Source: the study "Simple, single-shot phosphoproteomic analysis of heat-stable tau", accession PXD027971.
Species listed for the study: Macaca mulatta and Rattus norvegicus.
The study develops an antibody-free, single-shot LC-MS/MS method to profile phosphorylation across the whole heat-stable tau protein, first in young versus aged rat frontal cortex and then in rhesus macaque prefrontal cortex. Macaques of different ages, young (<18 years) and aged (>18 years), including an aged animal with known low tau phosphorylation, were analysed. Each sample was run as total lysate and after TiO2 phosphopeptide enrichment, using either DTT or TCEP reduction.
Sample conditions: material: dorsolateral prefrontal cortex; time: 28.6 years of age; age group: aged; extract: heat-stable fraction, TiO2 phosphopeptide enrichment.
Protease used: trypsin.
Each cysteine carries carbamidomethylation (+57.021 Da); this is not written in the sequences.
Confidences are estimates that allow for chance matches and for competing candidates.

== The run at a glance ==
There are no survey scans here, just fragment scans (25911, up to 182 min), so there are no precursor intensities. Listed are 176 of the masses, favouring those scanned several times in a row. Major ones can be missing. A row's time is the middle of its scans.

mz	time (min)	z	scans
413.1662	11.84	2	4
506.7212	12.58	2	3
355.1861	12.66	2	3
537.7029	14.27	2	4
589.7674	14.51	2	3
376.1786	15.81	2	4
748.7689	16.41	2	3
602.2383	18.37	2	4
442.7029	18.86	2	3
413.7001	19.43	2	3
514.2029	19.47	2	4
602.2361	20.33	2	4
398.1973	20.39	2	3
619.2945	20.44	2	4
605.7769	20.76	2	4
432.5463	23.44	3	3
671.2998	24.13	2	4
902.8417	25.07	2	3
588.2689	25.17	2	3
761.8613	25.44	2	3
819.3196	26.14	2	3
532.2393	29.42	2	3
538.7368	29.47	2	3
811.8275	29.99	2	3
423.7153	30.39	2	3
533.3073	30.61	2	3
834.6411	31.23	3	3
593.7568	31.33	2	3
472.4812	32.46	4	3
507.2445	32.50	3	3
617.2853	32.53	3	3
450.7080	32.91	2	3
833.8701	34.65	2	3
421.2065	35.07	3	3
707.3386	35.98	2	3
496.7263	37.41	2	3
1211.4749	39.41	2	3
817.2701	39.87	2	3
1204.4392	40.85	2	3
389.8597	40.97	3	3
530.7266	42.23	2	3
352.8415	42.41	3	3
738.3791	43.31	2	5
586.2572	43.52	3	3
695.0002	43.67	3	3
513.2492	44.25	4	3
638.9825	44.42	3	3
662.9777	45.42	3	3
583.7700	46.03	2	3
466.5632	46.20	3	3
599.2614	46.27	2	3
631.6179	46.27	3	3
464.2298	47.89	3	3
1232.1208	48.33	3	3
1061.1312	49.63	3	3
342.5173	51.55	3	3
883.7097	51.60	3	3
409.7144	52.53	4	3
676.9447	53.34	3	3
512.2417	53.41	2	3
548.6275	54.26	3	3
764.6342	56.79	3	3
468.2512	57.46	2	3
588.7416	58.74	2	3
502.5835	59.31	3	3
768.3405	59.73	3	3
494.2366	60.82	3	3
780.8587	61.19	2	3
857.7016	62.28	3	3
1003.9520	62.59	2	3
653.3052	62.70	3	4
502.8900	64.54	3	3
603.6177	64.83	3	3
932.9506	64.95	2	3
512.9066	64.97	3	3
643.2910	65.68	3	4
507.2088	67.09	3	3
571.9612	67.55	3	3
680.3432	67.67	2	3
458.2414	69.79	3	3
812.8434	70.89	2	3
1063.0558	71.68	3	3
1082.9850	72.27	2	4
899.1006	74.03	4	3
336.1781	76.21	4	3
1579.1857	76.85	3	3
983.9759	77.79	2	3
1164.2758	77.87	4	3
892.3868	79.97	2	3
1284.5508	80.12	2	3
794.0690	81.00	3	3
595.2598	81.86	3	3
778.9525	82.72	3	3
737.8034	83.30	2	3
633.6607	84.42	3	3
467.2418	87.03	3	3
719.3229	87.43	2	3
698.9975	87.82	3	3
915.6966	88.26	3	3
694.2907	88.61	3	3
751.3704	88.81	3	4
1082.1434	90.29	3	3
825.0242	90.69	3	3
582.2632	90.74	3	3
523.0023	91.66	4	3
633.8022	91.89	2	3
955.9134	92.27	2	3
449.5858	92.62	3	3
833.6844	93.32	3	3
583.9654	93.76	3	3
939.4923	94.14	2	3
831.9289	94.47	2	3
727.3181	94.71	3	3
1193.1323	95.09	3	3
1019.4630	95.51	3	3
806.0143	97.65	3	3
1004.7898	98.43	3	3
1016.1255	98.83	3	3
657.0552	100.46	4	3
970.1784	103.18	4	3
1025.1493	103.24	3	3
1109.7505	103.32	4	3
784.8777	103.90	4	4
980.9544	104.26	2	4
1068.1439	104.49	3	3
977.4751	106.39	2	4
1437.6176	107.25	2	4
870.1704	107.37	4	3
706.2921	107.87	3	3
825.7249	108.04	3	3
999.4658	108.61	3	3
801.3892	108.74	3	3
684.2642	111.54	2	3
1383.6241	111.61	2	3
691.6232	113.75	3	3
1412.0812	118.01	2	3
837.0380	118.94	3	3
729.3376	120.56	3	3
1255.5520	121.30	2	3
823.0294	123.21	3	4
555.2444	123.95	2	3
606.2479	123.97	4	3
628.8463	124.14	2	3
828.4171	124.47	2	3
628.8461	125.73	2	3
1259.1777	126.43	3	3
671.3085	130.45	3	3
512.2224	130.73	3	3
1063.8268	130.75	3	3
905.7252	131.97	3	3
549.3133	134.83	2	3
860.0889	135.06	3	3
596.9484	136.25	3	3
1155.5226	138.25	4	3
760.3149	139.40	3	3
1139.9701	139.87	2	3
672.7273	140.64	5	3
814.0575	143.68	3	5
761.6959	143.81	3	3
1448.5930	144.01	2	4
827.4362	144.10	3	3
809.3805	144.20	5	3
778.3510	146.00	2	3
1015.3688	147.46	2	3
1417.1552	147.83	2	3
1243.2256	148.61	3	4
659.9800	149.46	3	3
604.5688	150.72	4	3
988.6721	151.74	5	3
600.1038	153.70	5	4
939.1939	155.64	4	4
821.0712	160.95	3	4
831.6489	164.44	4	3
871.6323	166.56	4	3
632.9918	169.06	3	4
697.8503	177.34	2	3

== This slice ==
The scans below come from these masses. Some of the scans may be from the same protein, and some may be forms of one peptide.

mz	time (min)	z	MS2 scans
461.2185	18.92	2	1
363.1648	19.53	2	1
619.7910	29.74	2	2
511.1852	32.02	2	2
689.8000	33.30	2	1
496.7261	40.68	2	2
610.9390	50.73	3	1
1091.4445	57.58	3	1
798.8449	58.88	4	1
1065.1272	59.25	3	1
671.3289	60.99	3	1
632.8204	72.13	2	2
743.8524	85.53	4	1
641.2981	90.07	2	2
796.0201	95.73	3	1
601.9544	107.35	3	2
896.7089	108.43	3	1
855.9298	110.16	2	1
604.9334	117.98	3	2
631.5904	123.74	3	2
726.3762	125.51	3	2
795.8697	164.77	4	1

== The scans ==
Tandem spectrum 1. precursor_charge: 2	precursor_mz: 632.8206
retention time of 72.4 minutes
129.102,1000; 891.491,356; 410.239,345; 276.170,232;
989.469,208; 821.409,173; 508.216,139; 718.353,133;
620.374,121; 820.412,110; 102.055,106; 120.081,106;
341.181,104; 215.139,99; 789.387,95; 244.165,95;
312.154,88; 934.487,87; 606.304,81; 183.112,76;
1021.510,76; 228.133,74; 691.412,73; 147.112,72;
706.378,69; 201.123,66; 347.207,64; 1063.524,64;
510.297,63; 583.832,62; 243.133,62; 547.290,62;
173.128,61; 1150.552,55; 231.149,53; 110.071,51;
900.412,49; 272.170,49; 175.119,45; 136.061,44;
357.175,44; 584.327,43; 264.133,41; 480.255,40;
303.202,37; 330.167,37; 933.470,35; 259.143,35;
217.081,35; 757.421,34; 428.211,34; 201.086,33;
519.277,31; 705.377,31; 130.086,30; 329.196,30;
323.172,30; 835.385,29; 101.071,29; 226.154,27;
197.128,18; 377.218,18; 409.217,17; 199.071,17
Ion assignments: 102.06 -> immonium E; 120.08 -> immonium F; 129.10 -> y1-H2O; 130.09 -> y1-NH3; 147.11 -> y1; 201.09 -> int AE; 226.15 -> y2-H2O; 244.17 -> y2; 259.14 -> b2-NH3; 276.17 -> b2; 329.20 -> b3-H2O; 347.21 -> b3; 410.24 -> y4-H3PO4; 508.22 -> y4; 510.30 -> y10-H3PO4²⁺; 547.29 -> b5; 583.83 -> precursor-H3PO4²⁺; 620.37 -> y6-H3PO4; 691.41 -> y7-H3PO4; 718.35 -> y6; 757.42 -> b7; 789.39 -> y7; 891.49 -> y9-H3PO4; 989.47 -> y9
Sequence: FKAEAPLPS[+79.9663]PK
Confidence in the match: 99%

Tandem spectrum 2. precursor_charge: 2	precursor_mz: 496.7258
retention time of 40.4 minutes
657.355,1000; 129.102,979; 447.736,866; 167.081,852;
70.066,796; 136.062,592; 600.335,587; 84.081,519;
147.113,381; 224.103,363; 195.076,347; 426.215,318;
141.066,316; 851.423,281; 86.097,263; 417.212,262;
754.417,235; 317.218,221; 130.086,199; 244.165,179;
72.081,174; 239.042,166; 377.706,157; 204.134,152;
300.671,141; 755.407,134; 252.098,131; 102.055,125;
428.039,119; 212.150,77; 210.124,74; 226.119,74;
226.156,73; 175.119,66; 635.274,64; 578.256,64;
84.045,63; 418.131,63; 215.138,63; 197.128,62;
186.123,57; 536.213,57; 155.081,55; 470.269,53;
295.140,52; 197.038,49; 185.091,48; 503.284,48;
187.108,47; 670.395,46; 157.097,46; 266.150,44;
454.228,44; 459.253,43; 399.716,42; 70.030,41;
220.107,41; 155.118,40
Ion assignments: 70.07 -> immonium P; 84.05 -> immonium E-H2O; 84.08 -> immonium K-NH3; 86.10 -> immonium L/I; 102.06 -> immonium E; 129.10 -> y1-H2O; 130.09 -> y1-NH3; 141.07 -> b2-H3PO4; 147.11 -> y1; 155.08 -> int PG; 186.12 -> y2-H2O; 187.11 -> y2-NH3; 204.13 -> y2; 239.04 -> b2; 295.14 -> b4-H3PO4; 300.67 -> y6²⁺; 317.22 -> y3; 377.71 -> y8²⁺; 447.74 -> precursor-H3PO4²⁺; 454.23 -> int PGELG; 503.28 -> y5; 578.26 -> b7-H3PO4; 600.34 -> y6; 657.36 -> y7
Sequence: AS[+79.9663]PGPGELGK
Confidence in the match: 99%

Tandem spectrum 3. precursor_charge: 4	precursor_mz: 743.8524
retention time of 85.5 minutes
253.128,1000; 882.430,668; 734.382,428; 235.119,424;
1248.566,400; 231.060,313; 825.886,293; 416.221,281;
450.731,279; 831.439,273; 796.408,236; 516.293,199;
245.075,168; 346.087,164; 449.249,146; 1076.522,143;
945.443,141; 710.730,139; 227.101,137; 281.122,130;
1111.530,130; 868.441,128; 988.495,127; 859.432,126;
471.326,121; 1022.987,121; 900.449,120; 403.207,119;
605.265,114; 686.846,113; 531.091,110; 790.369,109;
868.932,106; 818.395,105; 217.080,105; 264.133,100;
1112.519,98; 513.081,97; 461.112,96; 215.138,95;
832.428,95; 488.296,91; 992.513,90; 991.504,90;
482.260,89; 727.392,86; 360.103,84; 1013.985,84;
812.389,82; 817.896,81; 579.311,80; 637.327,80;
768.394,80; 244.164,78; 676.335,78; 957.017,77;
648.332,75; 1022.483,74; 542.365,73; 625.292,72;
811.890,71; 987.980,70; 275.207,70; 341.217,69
Ion assignments: 235.12 -> y2-H2O; 253.13 -> y2; 403.21 -> int AHPP; 416.22 -> y8²⁺; 449.25 -> y4; 450.73 -> y9-H3PO4²⁺; 482.26 -> int PSTPV; 516.29 -> int PPHAI; 579.31 -> int PPSTPV; 605.27 -> y11²⁺; 637.33 -> y6; 648.33 -> y13-H3PO4²⁺; 734.38 -> y7; 790.37 -> b17²⁺; 825.89 -> b18²⁺; 831.44 -> y8; 882.43 -> b19²⁺; 900.45 -> y9-H3PO4; 987.98 -> b21²⁺; 1248.57 -> b14
Sequence: GDGPGASRPGSTAHPPHAIPNS[+79.9663]PPSTPVPH
Confidence in the match: 90%

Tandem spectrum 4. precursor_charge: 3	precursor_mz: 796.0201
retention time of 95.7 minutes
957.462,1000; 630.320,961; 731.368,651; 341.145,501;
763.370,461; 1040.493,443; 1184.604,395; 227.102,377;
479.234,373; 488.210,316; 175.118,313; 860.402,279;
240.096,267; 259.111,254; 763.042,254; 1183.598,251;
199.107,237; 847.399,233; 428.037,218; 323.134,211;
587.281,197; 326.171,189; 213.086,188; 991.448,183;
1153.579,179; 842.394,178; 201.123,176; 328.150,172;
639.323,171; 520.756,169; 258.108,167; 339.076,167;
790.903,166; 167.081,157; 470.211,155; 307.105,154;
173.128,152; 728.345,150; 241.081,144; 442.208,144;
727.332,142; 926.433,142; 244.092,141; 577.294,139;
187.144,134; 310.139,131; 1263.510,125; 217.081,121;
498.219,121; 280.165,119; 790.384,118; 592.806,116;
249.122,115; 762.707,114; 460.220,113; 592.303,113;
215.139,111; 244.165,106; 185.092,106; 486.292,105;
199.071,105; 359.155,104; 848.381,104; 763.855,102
Ion assignments: 175.12 -> y1; 199.11 -> int TP; 227.10 -> int PE; 240.10 -> b2-H2O; 241.08 -> b2-NH3; 244.09 -> int AGD; 249.12 -> int TF; 258.11 -> b2; 310.14 -> int PET-H2O; 328.15 -> int PET; 341.15 -> b3-H2O; 359.16 -> b3; 479.23 -> y8²⁺; 488.21 -> b4-H2O; 520.76 -> y9-H3PO4²⁺; 577.29 -> y10-H3PO4²⁺; 587.28 -> b5-H2O; 630.32 -> y5; 731.37 -> y6; 842.39 -> y7-H2O; 860.40 -> y7; 957.46 -> y8; 1040.49 -> y9-H3PO4; 1153.58 -> y10-H3PO4
Sequence: EQTFVSAAGDELT[+79.9663]PETPTQER
Confidence in the match: 99%

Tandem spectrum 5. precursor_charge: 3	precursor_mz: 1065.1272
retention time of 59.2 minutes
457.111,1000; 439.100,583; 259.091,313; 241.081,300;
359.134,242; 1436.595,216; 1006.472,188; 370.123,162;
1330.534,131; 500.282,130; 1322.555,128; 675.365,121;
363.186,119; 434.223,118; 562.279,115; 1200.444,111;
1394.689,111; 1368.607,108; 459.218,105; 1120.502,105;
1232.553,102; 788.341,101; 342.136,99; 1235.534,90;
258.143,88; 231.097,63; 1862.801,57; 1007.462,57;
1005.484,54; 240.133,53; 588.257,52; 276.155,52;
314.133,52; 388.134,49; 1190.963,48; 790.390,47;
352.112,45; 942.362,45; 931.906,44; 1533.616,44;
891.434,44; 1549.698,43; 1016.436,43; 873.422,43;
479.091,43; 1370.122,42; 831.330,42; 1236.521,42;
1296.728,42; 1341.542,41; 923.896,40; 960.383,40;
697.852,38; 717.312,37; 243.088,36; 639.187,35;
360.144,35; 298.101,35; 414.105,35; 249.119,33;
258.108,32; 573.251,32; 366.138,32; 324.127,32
Ion assignments: 258.14 -> y2-H2O; 276.16 -> y2; 314.13 -> int EPS; 342.14 -> b4-H2O; 360.14 -> b4; 363.19 -> y3; 434.22 -> y4; 562.28 -> y5; 675.37 -> y6; 790.39 -> y7; 873.42 -> y8-H2O; 891.43 -> y8; 931.91 -> y17²⁺; 1005.48 -> y9; 1006.47 -> b11-H3PO4; 1120.50 -> y10; 1232.55 -> b13-H3PO4; 1235.53 -> y11; 1322.56 -> y12; 1330.53 -> b13; 1436.60 -> y13; 1549.70 -> y14; 1862.80 -> y17
Sequence: GSSQPASHKGS[+79.9663]PEPSEINSDDNTDLQASEK with an M+1 precursor
Confidence in the match: 55%
Lower-ranked matches: GSSQPAS[+79.9663]HKGSPEPSEINSDDNTDLQASEK with an M+1 precursor (confidence 30%); GSS[+79.9663]QPASHKGSPEPSEINSDDNTDLQASEK with an M+1 precursor (confidence 10%)
The doubt is over which residue is modified.

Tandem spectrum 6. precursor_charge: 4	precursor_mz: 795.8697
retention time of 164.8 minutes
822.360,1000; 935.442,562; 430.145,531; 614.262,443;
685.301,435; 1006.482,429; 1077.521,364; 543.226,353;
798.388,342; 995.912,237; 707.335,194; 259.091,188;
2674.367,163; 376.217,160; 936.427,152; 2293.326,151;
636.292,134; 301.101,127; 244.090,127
Ion assignments: 244.09 -> int QD; 376.22 -> y3; 636.29 -> y5; 707.34 -> y6; 822.36 -> y7; 935.44 -> y8; 995.91 -> b18²⁺; 1006.48 -> y9; 1077.52 -> y10
Sequence: KKSEPSS[+79.9663]PDHGSSTIEQDLAALDAEMTQK
Confidence in the match: 45%
Lower-ranked matches: KKSEPS[+79.9663]SPDHGSSTIEQDLAALDAEMTQK (confidence 10%); KKS[+79.9663]EPSSPDHGSSTIEQDLAALDAEMTQK (confidence 10%); KKSEPSSPDHGSS[+79.9663]TIEQDLAALDAEMTQK (confidence 10%); none of these (confidence 25%)
The doubt is over which residue is modified.

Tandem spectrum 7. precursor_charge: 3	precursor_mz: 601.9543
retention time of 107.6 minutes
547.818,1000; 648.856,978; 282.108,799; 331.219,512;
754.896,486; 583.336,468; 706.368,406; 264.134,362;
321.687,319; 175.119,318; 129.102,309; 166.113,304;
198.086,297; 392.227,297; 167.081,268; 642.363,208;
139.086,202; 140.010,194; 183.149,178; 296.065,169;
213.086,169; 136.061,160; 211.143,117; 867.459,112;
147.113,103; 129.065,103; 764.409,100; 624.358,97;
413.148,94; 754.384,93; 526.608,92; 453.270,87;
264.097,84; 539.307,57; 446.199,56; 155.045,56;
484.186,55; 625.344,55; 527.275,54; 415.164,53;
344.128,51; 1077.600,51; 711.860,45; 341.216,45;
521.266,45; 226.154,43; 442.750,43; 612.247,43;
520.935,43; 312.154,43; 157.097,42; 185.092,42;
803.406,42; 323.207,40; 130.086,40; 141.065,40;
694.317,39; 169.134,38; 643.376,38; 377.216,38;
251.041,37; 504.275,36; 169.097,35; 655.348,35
Ion assignments: 129.07 -> b2; 166.11 -> y2²⁺; 169.10 -> int AP; 175.12 -> y1; 183.15 -> int PI-CO; 185.09 -> int PD-CO; 198.09 -> b3-H3PO4; 211.14 -> int PI; 213.09 -> int PD; 296.07 -> b3; 312.15 -> int PVD; 321.69 -> y5²⁺; 331.22 -> y2; 344.13 -> int PDM; 415.16 -> int PDMA; 442.75 -> y7²⁺; 453.27 -> int PILE; 539.31 -> y9-NH3²⁺; 547.82 -> y9²⁺; 583.34 -> y10²⁺; 612.25 -> b7-H3PO4; 624.36 -> y5-H2O; 625.34 -> y5-NH3; 642.36 -> y5; 648.86 -> y11²⁺; 706.37 -> y12²⁺; 754.38 -> y6-NH3; 754.90 -> y13²⁺; 867.46 -> y7-NH3; 1077.60 -> y9-NH3
Sequence: GAS[+79.9663]PDMAPILEPVDRR
Confidence in the match: 99%

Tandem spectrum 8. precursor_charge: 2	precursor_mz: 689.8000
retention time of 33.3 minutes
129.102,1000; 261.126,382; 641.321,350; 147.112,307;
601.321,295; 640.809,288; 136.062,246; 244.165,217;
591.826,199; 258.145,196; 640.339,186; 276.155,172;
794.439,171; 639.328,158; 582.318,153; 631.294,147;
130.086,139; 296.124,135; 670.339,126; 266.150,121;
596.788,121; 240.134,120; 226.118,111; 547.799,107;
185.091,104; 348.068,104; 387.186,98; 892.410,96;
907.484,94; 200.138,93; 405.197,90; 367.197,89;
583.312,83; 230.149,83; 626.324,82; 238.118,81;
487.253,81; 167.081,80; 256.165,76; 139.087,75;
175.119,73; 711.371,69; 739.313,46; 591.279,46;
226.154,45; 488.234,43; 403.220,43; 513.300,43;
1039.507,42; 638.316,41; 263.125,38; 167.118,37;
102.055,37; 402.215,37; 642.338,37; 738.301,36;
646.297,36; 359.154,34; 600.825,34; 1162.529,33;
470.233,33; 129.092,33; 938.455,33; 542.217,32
Ion assignments: 102.06 -> immonium E; 129.10 -> y1-H2O; 130.09 -> y1-NH3; 147.11 -> y1; 230.15 -> a2; 240.13 -> b2-H2O; 258.15 -> b2; 387.19 -> b3; 488.23 -> b4; 513.30 -> y5-H3PO4; 583.31 -> b5-H2O; 601.32 -> b5; 640.81 -> precursor-H3PO4²⁺; 670.34 -> b6-H3PO4
Sequence: KEETIS[+79.9663]PS[+79.9663]LSK
Confidence in the match: 55%
Lower-ranked matches: KEETIS[+79.9663]PSLS[+79.9663]K (confidence 45%)
The doubt is over which residue is modified.

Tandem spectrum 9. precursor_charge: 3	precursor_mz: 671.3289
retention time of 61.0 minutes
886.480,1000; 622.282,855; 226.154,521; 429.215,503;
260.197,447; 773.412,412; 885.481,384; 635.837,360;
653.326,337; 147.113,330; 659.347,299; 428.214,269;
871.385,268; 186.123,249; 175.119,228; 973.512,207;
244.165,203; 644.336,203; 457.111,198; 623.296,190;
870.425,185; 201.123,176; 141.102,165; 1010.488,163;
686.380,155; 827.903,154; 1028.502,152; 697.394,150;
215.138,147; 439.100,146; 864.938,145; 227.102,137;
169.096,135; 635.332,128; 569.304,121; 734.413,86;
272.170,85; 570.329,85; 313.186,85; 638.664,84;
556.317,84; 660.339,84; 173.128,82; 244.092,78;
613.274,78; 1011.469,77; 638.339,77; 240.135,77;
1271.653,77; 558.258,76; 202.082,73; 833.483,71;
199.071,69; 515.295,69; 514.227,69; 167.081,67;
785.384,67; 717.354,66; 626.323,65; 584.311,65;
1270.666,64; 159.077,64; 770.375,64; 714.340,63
Ion assignments: 147.11 -> y1; 169.10 -> b2-NH3; 186.12 -> b2; 260.20 -> y2; 626.32 -> b8-H2O; 635.84 -> y13-H3PO4²⁺; 638.66 -> precursor-H3PO4³⁺; 644.34 -> b8; 686.38 -> y7-H3PO4; 773.41 -> y8-H3PO4; 827.90 -> b19-H3PO4²⁺; 864.94 -> y19-H3PO4²⁺; 870.43 -> b10; 871.39 -> y8; 1010.49 -> b12-H2O; 1011.47 -> b12-NH3; 1028.50 -> b12; 1270.67 -> y13-H3PO4
Sequence: GKGGVTGSPEASISGS[+79.9663]KGDLK
Confidence in the match: 85%
Lower-ranked matches: none of these (confidence 15%)

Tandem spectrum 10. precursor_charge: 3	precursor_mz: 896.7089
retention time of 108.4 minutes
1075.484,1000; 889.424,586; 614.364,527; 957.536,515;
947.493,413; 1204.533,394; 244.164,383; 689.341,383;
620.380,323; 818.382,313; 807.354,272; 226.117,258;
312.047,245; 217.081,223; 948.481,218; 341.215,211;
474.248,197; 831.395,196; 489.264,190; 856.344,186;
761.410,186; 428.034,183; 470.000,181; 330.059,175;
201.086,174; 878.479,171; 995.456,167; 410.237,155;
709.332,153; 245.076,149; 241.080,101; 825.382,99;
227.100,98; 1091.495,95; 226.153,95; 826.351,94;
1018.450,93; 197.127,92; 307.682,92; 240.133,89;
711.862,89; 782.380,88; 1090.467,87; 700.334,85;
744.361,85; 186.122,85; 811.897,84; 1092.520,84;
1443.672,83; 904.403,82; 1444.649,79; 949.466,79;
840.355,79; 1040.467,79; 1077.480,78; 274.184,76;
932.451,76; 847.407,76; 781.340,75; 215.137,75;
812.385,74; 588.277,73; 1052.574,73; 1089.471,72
Ion assignments: 226.15 -> y2-H2O; 244.16 -> y2; 489.26 -> y5; 689.34 -> y7; 818.38 -> y8; 889.42 -> y9; 1075.48 -> y11; 1204.53 -> y12
Sequence: GDLKS[+79.9663]S[+79.9663]KAS[+79.9663]LGSLEGEAEAEASSPK
Confidence in the match: 30%
Lower-ranked matches: GDLKS[+79.9663]S[+79.9663]KASLGS[+79.9663]LEGEAEAEASSPK (confidence 25%); GDLKS[+79.9663]SKAS[+79.9663]LGS[+79.9663]LEGEAEAEASSPK (confidence 20%); GDLKSS[+79.9663]KAS[+79.9663]LGS[+79.9663]LEGEAEAEASSPK (confidence 10%); none of these (confidence 15%)
The doubt is over which residue is modified.

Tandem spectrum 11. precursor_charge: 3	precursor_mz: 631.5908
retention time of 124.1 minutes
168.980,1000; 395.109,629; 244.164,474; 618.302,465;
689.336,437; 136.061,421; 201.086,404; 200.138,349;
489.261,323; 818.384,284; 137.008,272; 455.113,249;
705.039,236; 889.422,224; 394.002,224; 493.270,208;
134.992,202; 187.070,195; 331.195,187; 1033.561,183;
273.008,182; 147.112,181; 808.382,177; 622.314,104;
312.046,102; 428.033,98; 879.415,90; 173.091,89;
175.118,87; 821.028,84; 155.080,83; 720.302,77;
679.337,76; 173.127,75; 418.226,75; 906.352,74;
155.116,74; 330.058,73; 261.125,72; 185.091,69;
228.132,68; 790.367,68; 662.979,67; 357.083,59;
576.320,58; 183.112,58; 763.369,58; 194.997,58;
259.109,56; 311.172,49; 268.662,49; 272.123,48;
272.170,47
Ion assignments: 147.11 -> y1; 244.16 -> y2; 272.12 -> int AEA; 311.17 -> b4-H3PO4; 331.20 -> y3; 418.23 -> y4; 489.26 -> y5; 618.30 -> y6; 689.34 -> y7; 720.30 -> b7-H3PO4; 818.38 -> y8; 889.42 -> y9; 906.35 -> b9-H3PO4
Sequence: AS[+79.9663]LGS[+79.9663]LEGEAEAEASSPK
Confidence in the match: 99%

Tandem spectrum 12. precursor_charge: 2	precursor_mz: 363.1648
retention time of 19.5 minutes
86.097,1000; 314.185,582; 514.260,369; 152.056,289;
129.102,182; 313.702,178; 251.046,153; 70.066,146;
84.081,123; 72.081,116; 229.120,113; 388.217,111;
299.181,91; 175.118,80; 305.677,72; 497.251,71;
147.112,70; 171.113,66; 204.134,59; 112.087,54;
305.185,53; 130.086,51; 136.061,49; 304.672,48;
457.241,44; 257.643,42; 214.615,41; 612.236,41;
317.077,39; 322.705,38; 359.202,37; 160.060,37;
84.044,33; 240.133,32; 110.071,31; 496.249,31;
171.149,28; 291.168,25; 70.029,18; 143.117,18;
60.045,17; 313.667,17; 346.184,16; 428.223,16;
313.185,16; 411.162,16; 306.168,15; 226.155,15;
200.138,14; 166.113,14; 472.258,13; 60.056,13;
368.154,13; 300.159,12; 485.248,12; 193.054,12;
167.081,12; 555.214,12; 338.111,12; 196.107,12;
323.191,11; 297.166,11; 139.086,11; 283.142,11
Ion assignments: 60.05 -> immonium S; 70.07 -> immonium P; 84.08 -> immonium K-NH3; 86.10 -> immonium L/I; 129.10 -> y1-H2O; 130.09 -> y1-NH3; 143.12 -> a2; 147.11 -> y1; 171.11 -> b2; 204.13 -> y2; 229.12 -> y5-H3PO4²⁺; 240.13 -> b3-H3PO4; 291.17 -> y3; 338.11 -> b3; 388.22 -> y4; 457.24 -> y5-H3PO4; 514.26 -> y6-H3PO4; 555.21 -> y5; 612.24 -> y6
Sequence: LGS[+79.9663]PSGK
Confidence in the match: 99%

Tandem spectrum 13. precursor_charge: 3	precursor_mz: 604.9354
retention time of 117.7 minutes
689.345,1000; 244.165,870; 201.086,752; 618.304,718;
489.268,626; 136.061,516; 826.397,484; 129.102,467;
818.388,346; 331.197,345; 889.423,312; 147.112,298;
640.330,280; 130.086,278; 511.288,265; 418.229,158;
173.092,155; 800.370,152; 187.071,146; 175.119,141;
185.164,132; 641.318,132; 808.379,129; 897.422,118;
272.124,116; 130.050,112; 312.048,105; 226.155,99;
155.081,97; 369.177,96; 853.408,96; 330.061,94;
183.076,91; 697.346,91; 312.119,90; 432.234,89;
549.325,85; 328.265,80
Relative to scan 11, this peptide measures about 79.97 Da lighter. Shared peaks include that scan's y2, y3, y4, y5, y6, y7, y8 and y9.
Ion assignments: 129.10 -> y1-H2O; 130.09 -> y1-NH3; 147.11 -> y1; 173.09 -> int EA-CO; 183.08 -> int EA-H2O; 187.07 -> int EG; 201.09 -> int EA; 226.16 -> y2-H2O; 244.17 -> y2; 272.12 -> int AEA; 331.20 -> y3; 418.23 -> y4; 489.27 -> y5; 511.29 -> b6-H3PO4; 618.30 -> y6; 640.33 -> b7-H3PO4; 689.35 -> y7; 697.35 -> b8-H3PO4; 800.37 -> y8-H2O; 818.39 -> y8; 826.40 -> b9-H3PO4; 889.42 -> y9; 897.42 -> b10-H3PO4
Sequence: ASLGS[+79.9663]LEGEAEAEASSPK
Confidence in the match: 55%
Lower-ranked matches: AS[+79.9663]LGSLEGEAEAEASSPK (confidence 40%)
The doubt is over which residue is modified.

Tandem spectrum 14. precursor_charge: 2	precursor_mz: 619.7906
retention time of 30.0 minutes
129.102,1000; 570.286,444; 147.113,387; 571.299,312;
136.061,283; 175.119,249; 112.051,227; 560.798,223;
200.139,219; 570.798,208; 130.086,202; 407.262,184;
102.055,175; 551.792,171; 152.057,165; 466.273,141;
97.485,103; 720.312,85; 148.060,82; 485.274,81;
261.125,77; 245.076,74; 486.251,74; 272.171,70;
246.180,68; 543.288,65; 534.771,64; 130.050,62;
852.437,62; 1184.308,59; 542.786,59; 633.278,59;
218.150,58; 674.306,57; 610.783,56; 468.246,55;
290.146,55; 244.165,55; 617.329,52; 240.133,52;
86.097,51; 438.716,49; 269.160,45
Ion assignments: -
Sequence: not identified

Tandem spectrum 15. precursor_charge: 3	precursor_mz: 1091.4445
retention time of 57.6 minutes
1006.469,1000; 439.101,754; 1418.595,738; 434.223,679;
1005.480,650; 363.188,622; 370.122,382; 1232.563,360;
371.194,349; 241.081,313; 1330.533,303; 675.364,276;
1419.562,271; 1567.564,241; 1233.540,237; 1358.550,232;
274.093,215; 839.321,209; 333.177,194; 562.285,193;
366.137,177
Ion assignments: 363.19 -> y3; 434.22 -> y4; 562.29 -> y5; 675.36 -> y6; 1005.48 -> y9; 1006.47 -> b11-H3PO4; 1232.56 -> b13-H3PO4; 1330.53 -> b13; 1418.60 -> y13-H3PO4
Sequence: GSSQPASHKGS[+79.9663]PEPSEINS[+79.9663]DDNTDLQASEK
Confidence in the match: 50%
Lower-ranked matches: GSS[+79.9663]QPASHKGSPEPSEINS[+79.9663]DDNTDLQASEK (confidence 15%); GSSQPAS[+79.9663]HKGSPEPSEINS[+79.9663]DDNTDLQASEK (confidence 10%); GS[+79.9663]SQPASHKGSPEPSEINS[+79.9663]DDNTDLQASEK (confidence 10%); none of these (confidence 15%)
The doubt is over which residue is modified.

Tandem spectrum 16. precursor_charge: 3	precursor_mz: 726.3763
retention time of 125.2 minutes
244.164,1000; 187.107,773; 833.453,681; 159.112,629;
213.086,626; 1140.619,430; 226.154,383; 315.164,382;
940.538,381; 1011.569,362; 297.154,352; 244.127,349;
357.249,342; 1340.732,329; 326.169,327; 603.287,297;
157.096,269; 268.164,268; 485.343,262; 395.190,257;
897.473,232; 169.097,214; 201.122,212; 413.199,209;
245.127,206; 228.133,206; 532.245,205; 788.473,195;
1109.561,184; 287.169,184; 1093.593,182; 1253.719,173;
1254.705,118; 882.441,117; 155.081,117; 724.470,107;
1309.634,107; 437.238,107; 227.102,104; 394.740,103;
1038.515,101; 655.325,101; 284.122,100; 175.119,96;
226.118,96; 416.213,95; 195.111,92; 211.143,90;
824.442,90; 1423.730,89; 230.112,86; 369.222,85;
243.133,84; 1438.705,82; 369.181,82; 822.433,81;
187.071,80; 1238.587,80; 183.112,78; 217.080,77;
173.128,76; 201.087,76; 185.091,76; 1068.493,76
Ion assignments: 157.10 -> int VG; 159.11 -> a2; 169.10 -> b2-H2O; 173.13 -> int LS-CO; 183.11 -> int LS-H2O; 185.09 -> int PD-CO; 187.07 -> int EG; 187.11 -> b2; 201.09 -> int EA; 201.12 -> int LS; 211.14 -> int LP; 213.09 -> int PD; 217.08 -> int SE; 226.12 -> int GAP; 226.15 -> y2-H2O; 228.13 -> int VGA; 243.13 -> int LE; 244.13 -> int SVG; 244.16 -> y2; 268.16 -> b3-H2O; 284.12 -> int APD; 315.16 -> int SVGA; 326.17 -> int PDL; 357.25 -> y3; 413.20 -> int PDLS; 485.34 -> y4; 655.33 -> int PDLSLE; 724.47 -> y7-H3PO4; 822.43 -> y7; 833.45 -> y16-H3PO4²⁺; 882.44 -> y16²⁺; 897.47 -> y18-H3PO4²⁺; 940.54 -> y9-H3PO4; 1011.57 -> y10-H3PO4; 1038.52 -> y9; 1109.56 -> y10; 1140.62 -> y11-H3PO4; 1238.59 -> y11; 1253.72 -> y12-H3PO4; 1340.73 -> y13-H3PO4; 1438.71 -> y13
Sequence: VSVGAPDLSLEASEGS[+79.9663]IKLPK
Confidence in the match: 98%

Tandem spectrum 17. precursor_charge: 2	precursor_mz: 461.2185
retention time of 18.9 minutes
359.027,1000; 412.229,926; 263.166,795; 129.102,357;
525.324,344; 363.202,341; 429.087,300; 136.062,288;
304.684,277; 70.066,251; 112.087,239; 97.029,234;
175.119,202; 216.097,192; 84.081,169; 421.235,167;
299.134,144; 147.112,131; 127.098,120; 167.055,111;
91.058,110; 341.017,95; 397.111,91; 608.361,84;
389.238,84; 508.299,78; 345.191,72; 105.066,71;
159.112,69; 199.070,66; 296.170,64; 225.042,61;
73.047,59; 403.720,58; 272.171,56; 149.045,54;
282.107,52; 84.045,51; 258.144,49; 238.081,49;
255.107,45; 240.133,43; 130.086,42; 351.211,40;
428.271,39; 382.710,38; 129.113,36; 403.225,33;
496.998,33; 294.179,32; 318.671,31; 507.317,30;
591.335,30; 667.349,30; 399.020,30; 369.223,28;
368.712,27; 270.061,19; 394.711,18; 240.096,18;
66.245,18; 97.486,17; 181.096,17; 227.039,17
Ion assignments: 70.07 -> immonium P; 84.05 -> immonium Q-NH3; 112.09 -> immonium R-NH3; 129.11 -> immonium R; 175.12 -> y1; 199.07 -> b2-NH3; 216.10 -> b2; 263.17 -> y4²⁺; 299.13 -> b3-H3PO4; 304.68 -> y5-H3PO4²⁺; 351.21 -> int PPR; 368.71 -> y6-H3PO4²⁺; 397.11 -> b3; 412.23 -> precursor-H3PO4²⁺; 428.27 -> y3; 507.32 -> y4-H2O; 508.30 -> y4-NH3; 525.32 -> y4; 608.36 -> y5-H3PO4
Sequence: SQT[+79.9663]PPRR
Confidence in the match: 80%
Lower-ranked matches: none of these (confidence 20%)

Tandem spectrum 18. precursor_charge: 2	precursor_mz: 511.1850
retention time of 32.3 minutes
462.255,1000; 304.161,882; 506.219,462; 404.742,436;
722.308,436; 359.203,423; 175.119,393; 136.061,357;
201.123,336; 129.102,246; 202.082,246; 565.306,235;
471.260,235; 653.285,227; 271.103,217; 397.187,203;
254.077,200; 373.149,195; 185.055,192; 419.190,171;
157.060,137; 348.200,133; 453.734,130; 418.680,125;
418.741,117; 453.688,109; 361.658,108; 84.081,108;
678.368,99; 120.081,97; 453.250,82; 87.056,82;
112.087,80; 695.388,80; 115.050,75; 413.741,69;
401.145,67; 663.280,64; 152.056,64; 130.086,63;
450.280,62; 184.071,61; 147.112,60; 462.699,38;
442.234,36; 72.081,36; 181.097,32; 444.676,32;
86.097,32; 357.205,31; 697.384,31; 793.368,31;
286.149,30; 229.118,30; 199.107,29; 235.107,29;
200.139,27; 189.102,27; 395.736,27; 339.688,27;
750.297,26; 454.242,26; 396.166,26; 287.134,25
Ion assignments: 87.06 -> immonium N; 112.09 -> immonium R-NH3; 120.08 -> immonium F; 175.12 -> y1; 184.07 -> b2-H2O; 185.06 -> b2-NH3; 202.08 -> b2; 271.10 -> b3-H3PO4; 286.15 -> y2-H2O; 287.13 -> y2-NH3; 304.16 -> y2; 361.66 -> y6-H3PO4²⁺; 418.68 -> y7-H3PO4²⁺; 419.19 -> y3; 506.22 -> y4; 653.29 -> y5; 722.31 -> y6-H3PO4
Sequence: SNS[+79.9663]FSDER
Confidence in the match: 99%

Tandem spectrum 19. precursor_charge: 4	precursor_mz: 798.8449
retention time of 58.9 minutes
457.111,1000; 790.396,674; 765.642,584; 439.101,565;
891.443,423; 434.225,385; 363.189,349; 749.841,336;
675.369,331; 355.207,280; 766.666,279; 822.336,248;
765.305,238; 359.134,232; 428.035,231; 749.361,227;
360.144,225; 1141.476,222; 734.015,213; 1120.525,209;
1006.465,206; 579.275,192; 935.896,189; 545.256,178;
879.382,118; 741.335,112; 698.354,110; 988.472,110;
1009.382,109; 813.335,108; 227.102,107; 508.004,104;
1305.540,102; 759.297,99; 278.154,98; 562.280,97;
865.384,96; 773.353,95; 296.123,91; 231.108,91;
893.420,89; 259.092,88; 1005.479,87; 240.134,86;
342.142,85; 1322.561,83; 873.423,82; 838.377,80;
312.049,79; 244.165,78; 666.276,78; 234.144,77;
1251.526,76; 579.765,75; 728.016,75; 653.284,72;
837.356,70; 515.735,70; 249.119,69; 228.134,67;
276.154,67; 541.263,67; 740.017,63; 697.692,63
Ion assignments: 276.15 -> y2; 342.14 -> b4-H2O; 360.14 -> b4; 363.19 -> y3; 434.23 -> y4; 541.26 -> int PSEIN; 545.26 -> y5-NH3; 562.28 -> y5; 653.28 -> b19³⁺; 675.37 -> y6; 773.35 -> y7-NH3; 790.40 -> y7; 813.34 -> b16-H2O²⁺; 822.34 -> b16²⁺; 873.42 -> y8-H2O; 891.44 -> y8; 935.90 -> b18²⁺; 988.47 -> y9-NH3; 1005.48 -> y9; 1006.47 -> b11-H3PO4; 1120.53 -> y10; 1305.54 -> y12-NH3; 1322.56 -> y12
Sequence: GSSQPASHKGS[+79.9663]PEPSEINSDDNTDLQASEK
Confidence in the match: 65%
Lower-ranked matches: GSSQPAS[+79.9663]HKGSPEPSEINSDDNTDLQASEK (confidence 15%); none of these (confidence 20%)
The doubt is over which residue is modified.

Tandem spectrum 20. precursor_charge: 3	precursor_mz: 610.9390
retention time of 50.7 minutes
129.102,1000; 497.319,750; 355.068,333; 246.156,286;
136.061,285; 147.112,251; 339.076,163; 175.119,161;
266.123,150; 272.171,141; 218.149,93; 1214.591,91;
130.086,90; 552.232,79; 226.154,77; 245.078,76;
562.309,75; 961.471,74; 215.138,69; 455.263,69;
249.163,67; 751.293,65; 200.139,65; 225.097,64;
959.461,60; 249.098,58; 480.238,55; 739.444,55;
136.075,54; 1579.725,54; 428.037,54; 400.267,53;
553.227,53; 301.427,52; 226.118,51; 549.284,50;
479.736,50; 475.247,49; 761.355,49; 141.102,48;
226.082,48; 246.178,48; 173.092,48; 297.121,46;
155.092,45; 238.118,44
Ion assignments: 175.12 -> y1; 249.10 -> b2-NH3; 249.16 -> y4²⁺; 266.12 -> b2; 272.17 -> y2; 400.27 -> y3; 497.32 -> y4; 553.23 -> b5; 739.44 -> y6; 751.29 -> b7-H3PO4
Sequence: HQATDS[+79.9663]ENEELPKPR
Confidence in the match: 90%
Lower-ranked matches: HQAT[+79.9663]DSENEELPKPR (confidence 10%)
The doubt is over which residue is modified.

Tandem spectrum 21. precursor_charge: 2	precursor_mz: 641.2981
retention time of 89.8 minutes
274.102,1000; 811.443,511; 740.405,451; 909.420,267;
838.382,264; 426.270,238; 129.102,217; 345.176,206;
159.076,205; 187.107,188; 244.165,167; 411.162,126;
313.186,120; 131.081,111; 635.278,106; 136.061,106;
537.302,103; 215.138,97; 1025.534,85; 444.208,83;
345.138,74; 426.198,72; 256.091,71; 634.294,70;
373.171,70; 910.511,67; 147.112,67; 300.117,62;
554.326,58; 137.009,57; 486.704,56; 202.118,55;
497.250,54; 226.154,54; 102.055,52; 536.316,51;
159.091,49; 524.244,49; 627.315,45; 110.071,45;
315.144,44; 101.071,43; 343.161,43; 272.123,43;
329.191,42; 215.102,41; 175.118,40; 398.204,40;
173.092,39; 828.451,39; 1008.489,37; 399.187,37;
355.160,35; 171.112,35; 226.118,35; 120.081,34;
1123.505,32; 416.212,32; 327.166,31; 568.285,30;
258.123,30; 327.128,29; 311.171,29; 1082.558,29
Ion assignments: 101.07 -> immonium Q; 129.10 -> y1-H2O; 131.08 -> a2; 147.11 -> y1; 159.08 -> b2; 159.09 -> immonium W; 171.11 -> int VA; 187.11 -> int DV-CO; 215.10 -> int DV; 226.15 -> y2-H2O; 244.17 -> y2; 256.09 -> b3-H2O; 258.12 -> int AW; 272.12 -> int GDV; 274.10 -> b3; 313.19 -> y3-H3PO4; 315.14 -> int WQ; 343.16 -> int GDVA; 345.18 -> a4; 355.16 -> b4-H2O; 373.17 -> b4; 411.16 -> y3; 416.21 -> a5; 426.20 -> b5-H2O; 426.27 -> y4-H3PO4; 444.21 -> b5; 524.24 -> y4; 554.33 -> y5-H3PO4; 634.29 -> y5-H2O; 635.28 -> y5-NH3; 740.41 -> y6-H3PO4; 811.44 -> y7-H3PO4; 838.38 -> y6; 909.42 -> y7; 910.51 -> y8-H3PO4; 1008.49 -> y8; 1025.53 -> y9-H3PO4; 1082.56 -> y10-H3PO4; 1123.51 -> y9
Sequence: TGDVAWQIS[+79.9663]PK
Confidence in the match: 99%

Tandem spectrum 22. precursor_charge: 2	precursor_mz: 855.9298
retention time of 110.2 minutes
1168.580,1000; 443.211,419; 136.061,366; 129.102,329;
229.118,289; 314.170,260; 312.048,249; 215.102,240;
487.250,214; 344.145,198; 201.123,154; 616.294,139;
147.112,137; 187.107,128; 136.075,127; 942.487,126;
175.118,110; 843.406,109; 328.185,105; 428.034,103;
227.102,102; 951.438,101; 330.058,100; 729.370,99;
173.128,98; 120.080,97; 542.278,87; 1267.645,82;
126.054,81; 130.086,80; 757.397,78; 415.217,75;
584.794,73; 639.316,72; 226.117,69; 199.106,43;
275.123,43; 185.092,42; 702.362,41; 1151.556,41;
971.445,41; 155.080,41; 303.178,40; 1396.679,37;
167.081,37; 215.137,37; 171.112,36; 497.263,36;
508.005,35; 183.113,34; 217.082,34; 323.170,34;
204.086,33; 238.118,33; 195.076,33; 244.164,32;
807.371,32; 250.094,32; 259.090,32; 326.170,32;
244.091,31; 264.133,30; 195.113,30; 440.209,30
Ion assignments: 129.10 -> y1-H2O; 130.09 -> y1-NH3; 147.11 -> y1; 155.08 -> int GP; 187.11 -> a2; 199.11 -> int PE-CO; 201.12 -> y2-NH3; 215.10 -> b2; 227.10 -> int PE; 229.12 -> int VE; 314.17 -> b3; 326.17 -> int EVP; 328.19 -> int VEV; 344.15 -> int DVE; 415.22 -> a4; 440.21 -> int PEVN; 443.21 -> b4; 487.25 -> y5; 542.28 -> b5; 584.79 -> y11²⁺; 616.29 -> y6; 729.37 -> y7; 843.41 -> y8; 942.49 -> y9; 1151.56 -> y11-NH3; 1168.58 -> y11; 1267.65 -> y12; 1396.68 -> y13
Sequence: VDVEVPEVNIEGPDAK with an M+1 precursor
Confidence in the match: 99%

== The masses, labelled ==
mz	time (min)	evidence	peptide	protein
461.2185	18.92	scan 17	SQT[+79.9663]PPRR (uncertain)	-
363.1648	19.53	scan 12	LGS[+79.9663]PSGK	AHNAK
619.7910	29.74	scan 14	no label	-
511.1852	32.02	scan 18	SNS[+79.9663]FSDER	AHNAK
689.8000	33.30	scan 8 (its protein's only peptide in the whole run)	KEETIS[+79.9663]PS[+79.9663]LSK (site uncertain)	TRPM1 (rests on one peptide)
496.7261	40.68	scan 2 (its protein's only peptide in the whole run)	AS[+79.9663]PGPGELGK	Sox10 (rests on one peptide)
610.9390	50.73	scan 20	HQATDS[+79.9663]ENEELPKPR (site uncertain)	IWS1
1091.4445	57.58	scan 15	GSSQPASHKGS[+79.9663]PEPSEINS[+79.9663]DDNTDLQASEK (only a guess)	PRUNE2, if the peptide is right
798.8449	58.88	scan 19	GSSQPASHKGS[+79.9663]PEPSEINSDDNTDLQASEK (uncertain)	PRUNE2, if the peptide is right
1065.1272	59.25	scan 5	GSSQPASHKGS[+79.9663]PEPSEINSDDNTDLQASEK with an M+1 precursor (site uncertain)	PRUNE2
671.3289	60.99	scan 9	GKGGVTGSPEASISGS[+79.9663]KGDLK	AHNAK
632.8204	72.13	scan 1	FKAEAPLPS[+79.9663]PK	AHNAK
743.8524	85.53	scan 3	GDGPGASRPGSTAHPPHAIPNS[+79.9663]PPSTPVPH	Sickle tail protein homolog isoform 3 (I0FTG0)
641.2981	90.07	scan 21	TGDVAWQIS[+79.9663]PK	PRUNE2
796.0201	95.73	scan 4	EQTFVSAAGDELT[+79.9663]PETPTQER	PRUNE2
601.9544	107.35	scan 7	GAS[+79.9663]PDMAPILEPVDRR	PRUNE2
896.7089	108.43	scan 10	GDLKS[+79.9663]S[+79.9663]KAS[+79.9663]LGSLEGEAEAEASSPK (site uncertain)	AHNAK
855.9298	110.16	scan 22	VDVEVPEVNIEGPDAK with an M+1 precursor	a variant or close relative of AHNAK
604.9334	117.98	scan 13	ASLGS[+79.9663]LEGEAEAEASSPK (site uncertain)	AHNAK
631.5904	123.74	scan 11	AS[+79.9663]LGS[+79.9663]LEGEAEAEASSPK	AHNAK
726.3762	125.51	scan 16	VSVGAPDLSLEASEGS[+79.9663]IKLPK	AHNAK
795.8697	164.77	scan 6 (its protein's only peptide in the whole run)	KKSEPSS[+79.9663]PDHGSSTIEQDLAALDAEMTQK (only a guess)	PLCB1, if the peptide is right (rests on one peptide)

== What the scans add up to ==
- Scans 1, 9, 10, 11, 12, 13, 16, 18 and 22: 8 peptides of AHNAK nucleoprotein (AHNAK, F6S2X3) or of its close relatives.
- Scans 4, 5, 7 and 21: 4 peptides of Protein prune homolog 2 (PRUNE2, A0A1D5QMC1). These scans cover residues 1794-1804, 1936-1956 and 2177-2222 of its 3119 residues. Scans 15 and 19 may belong here too.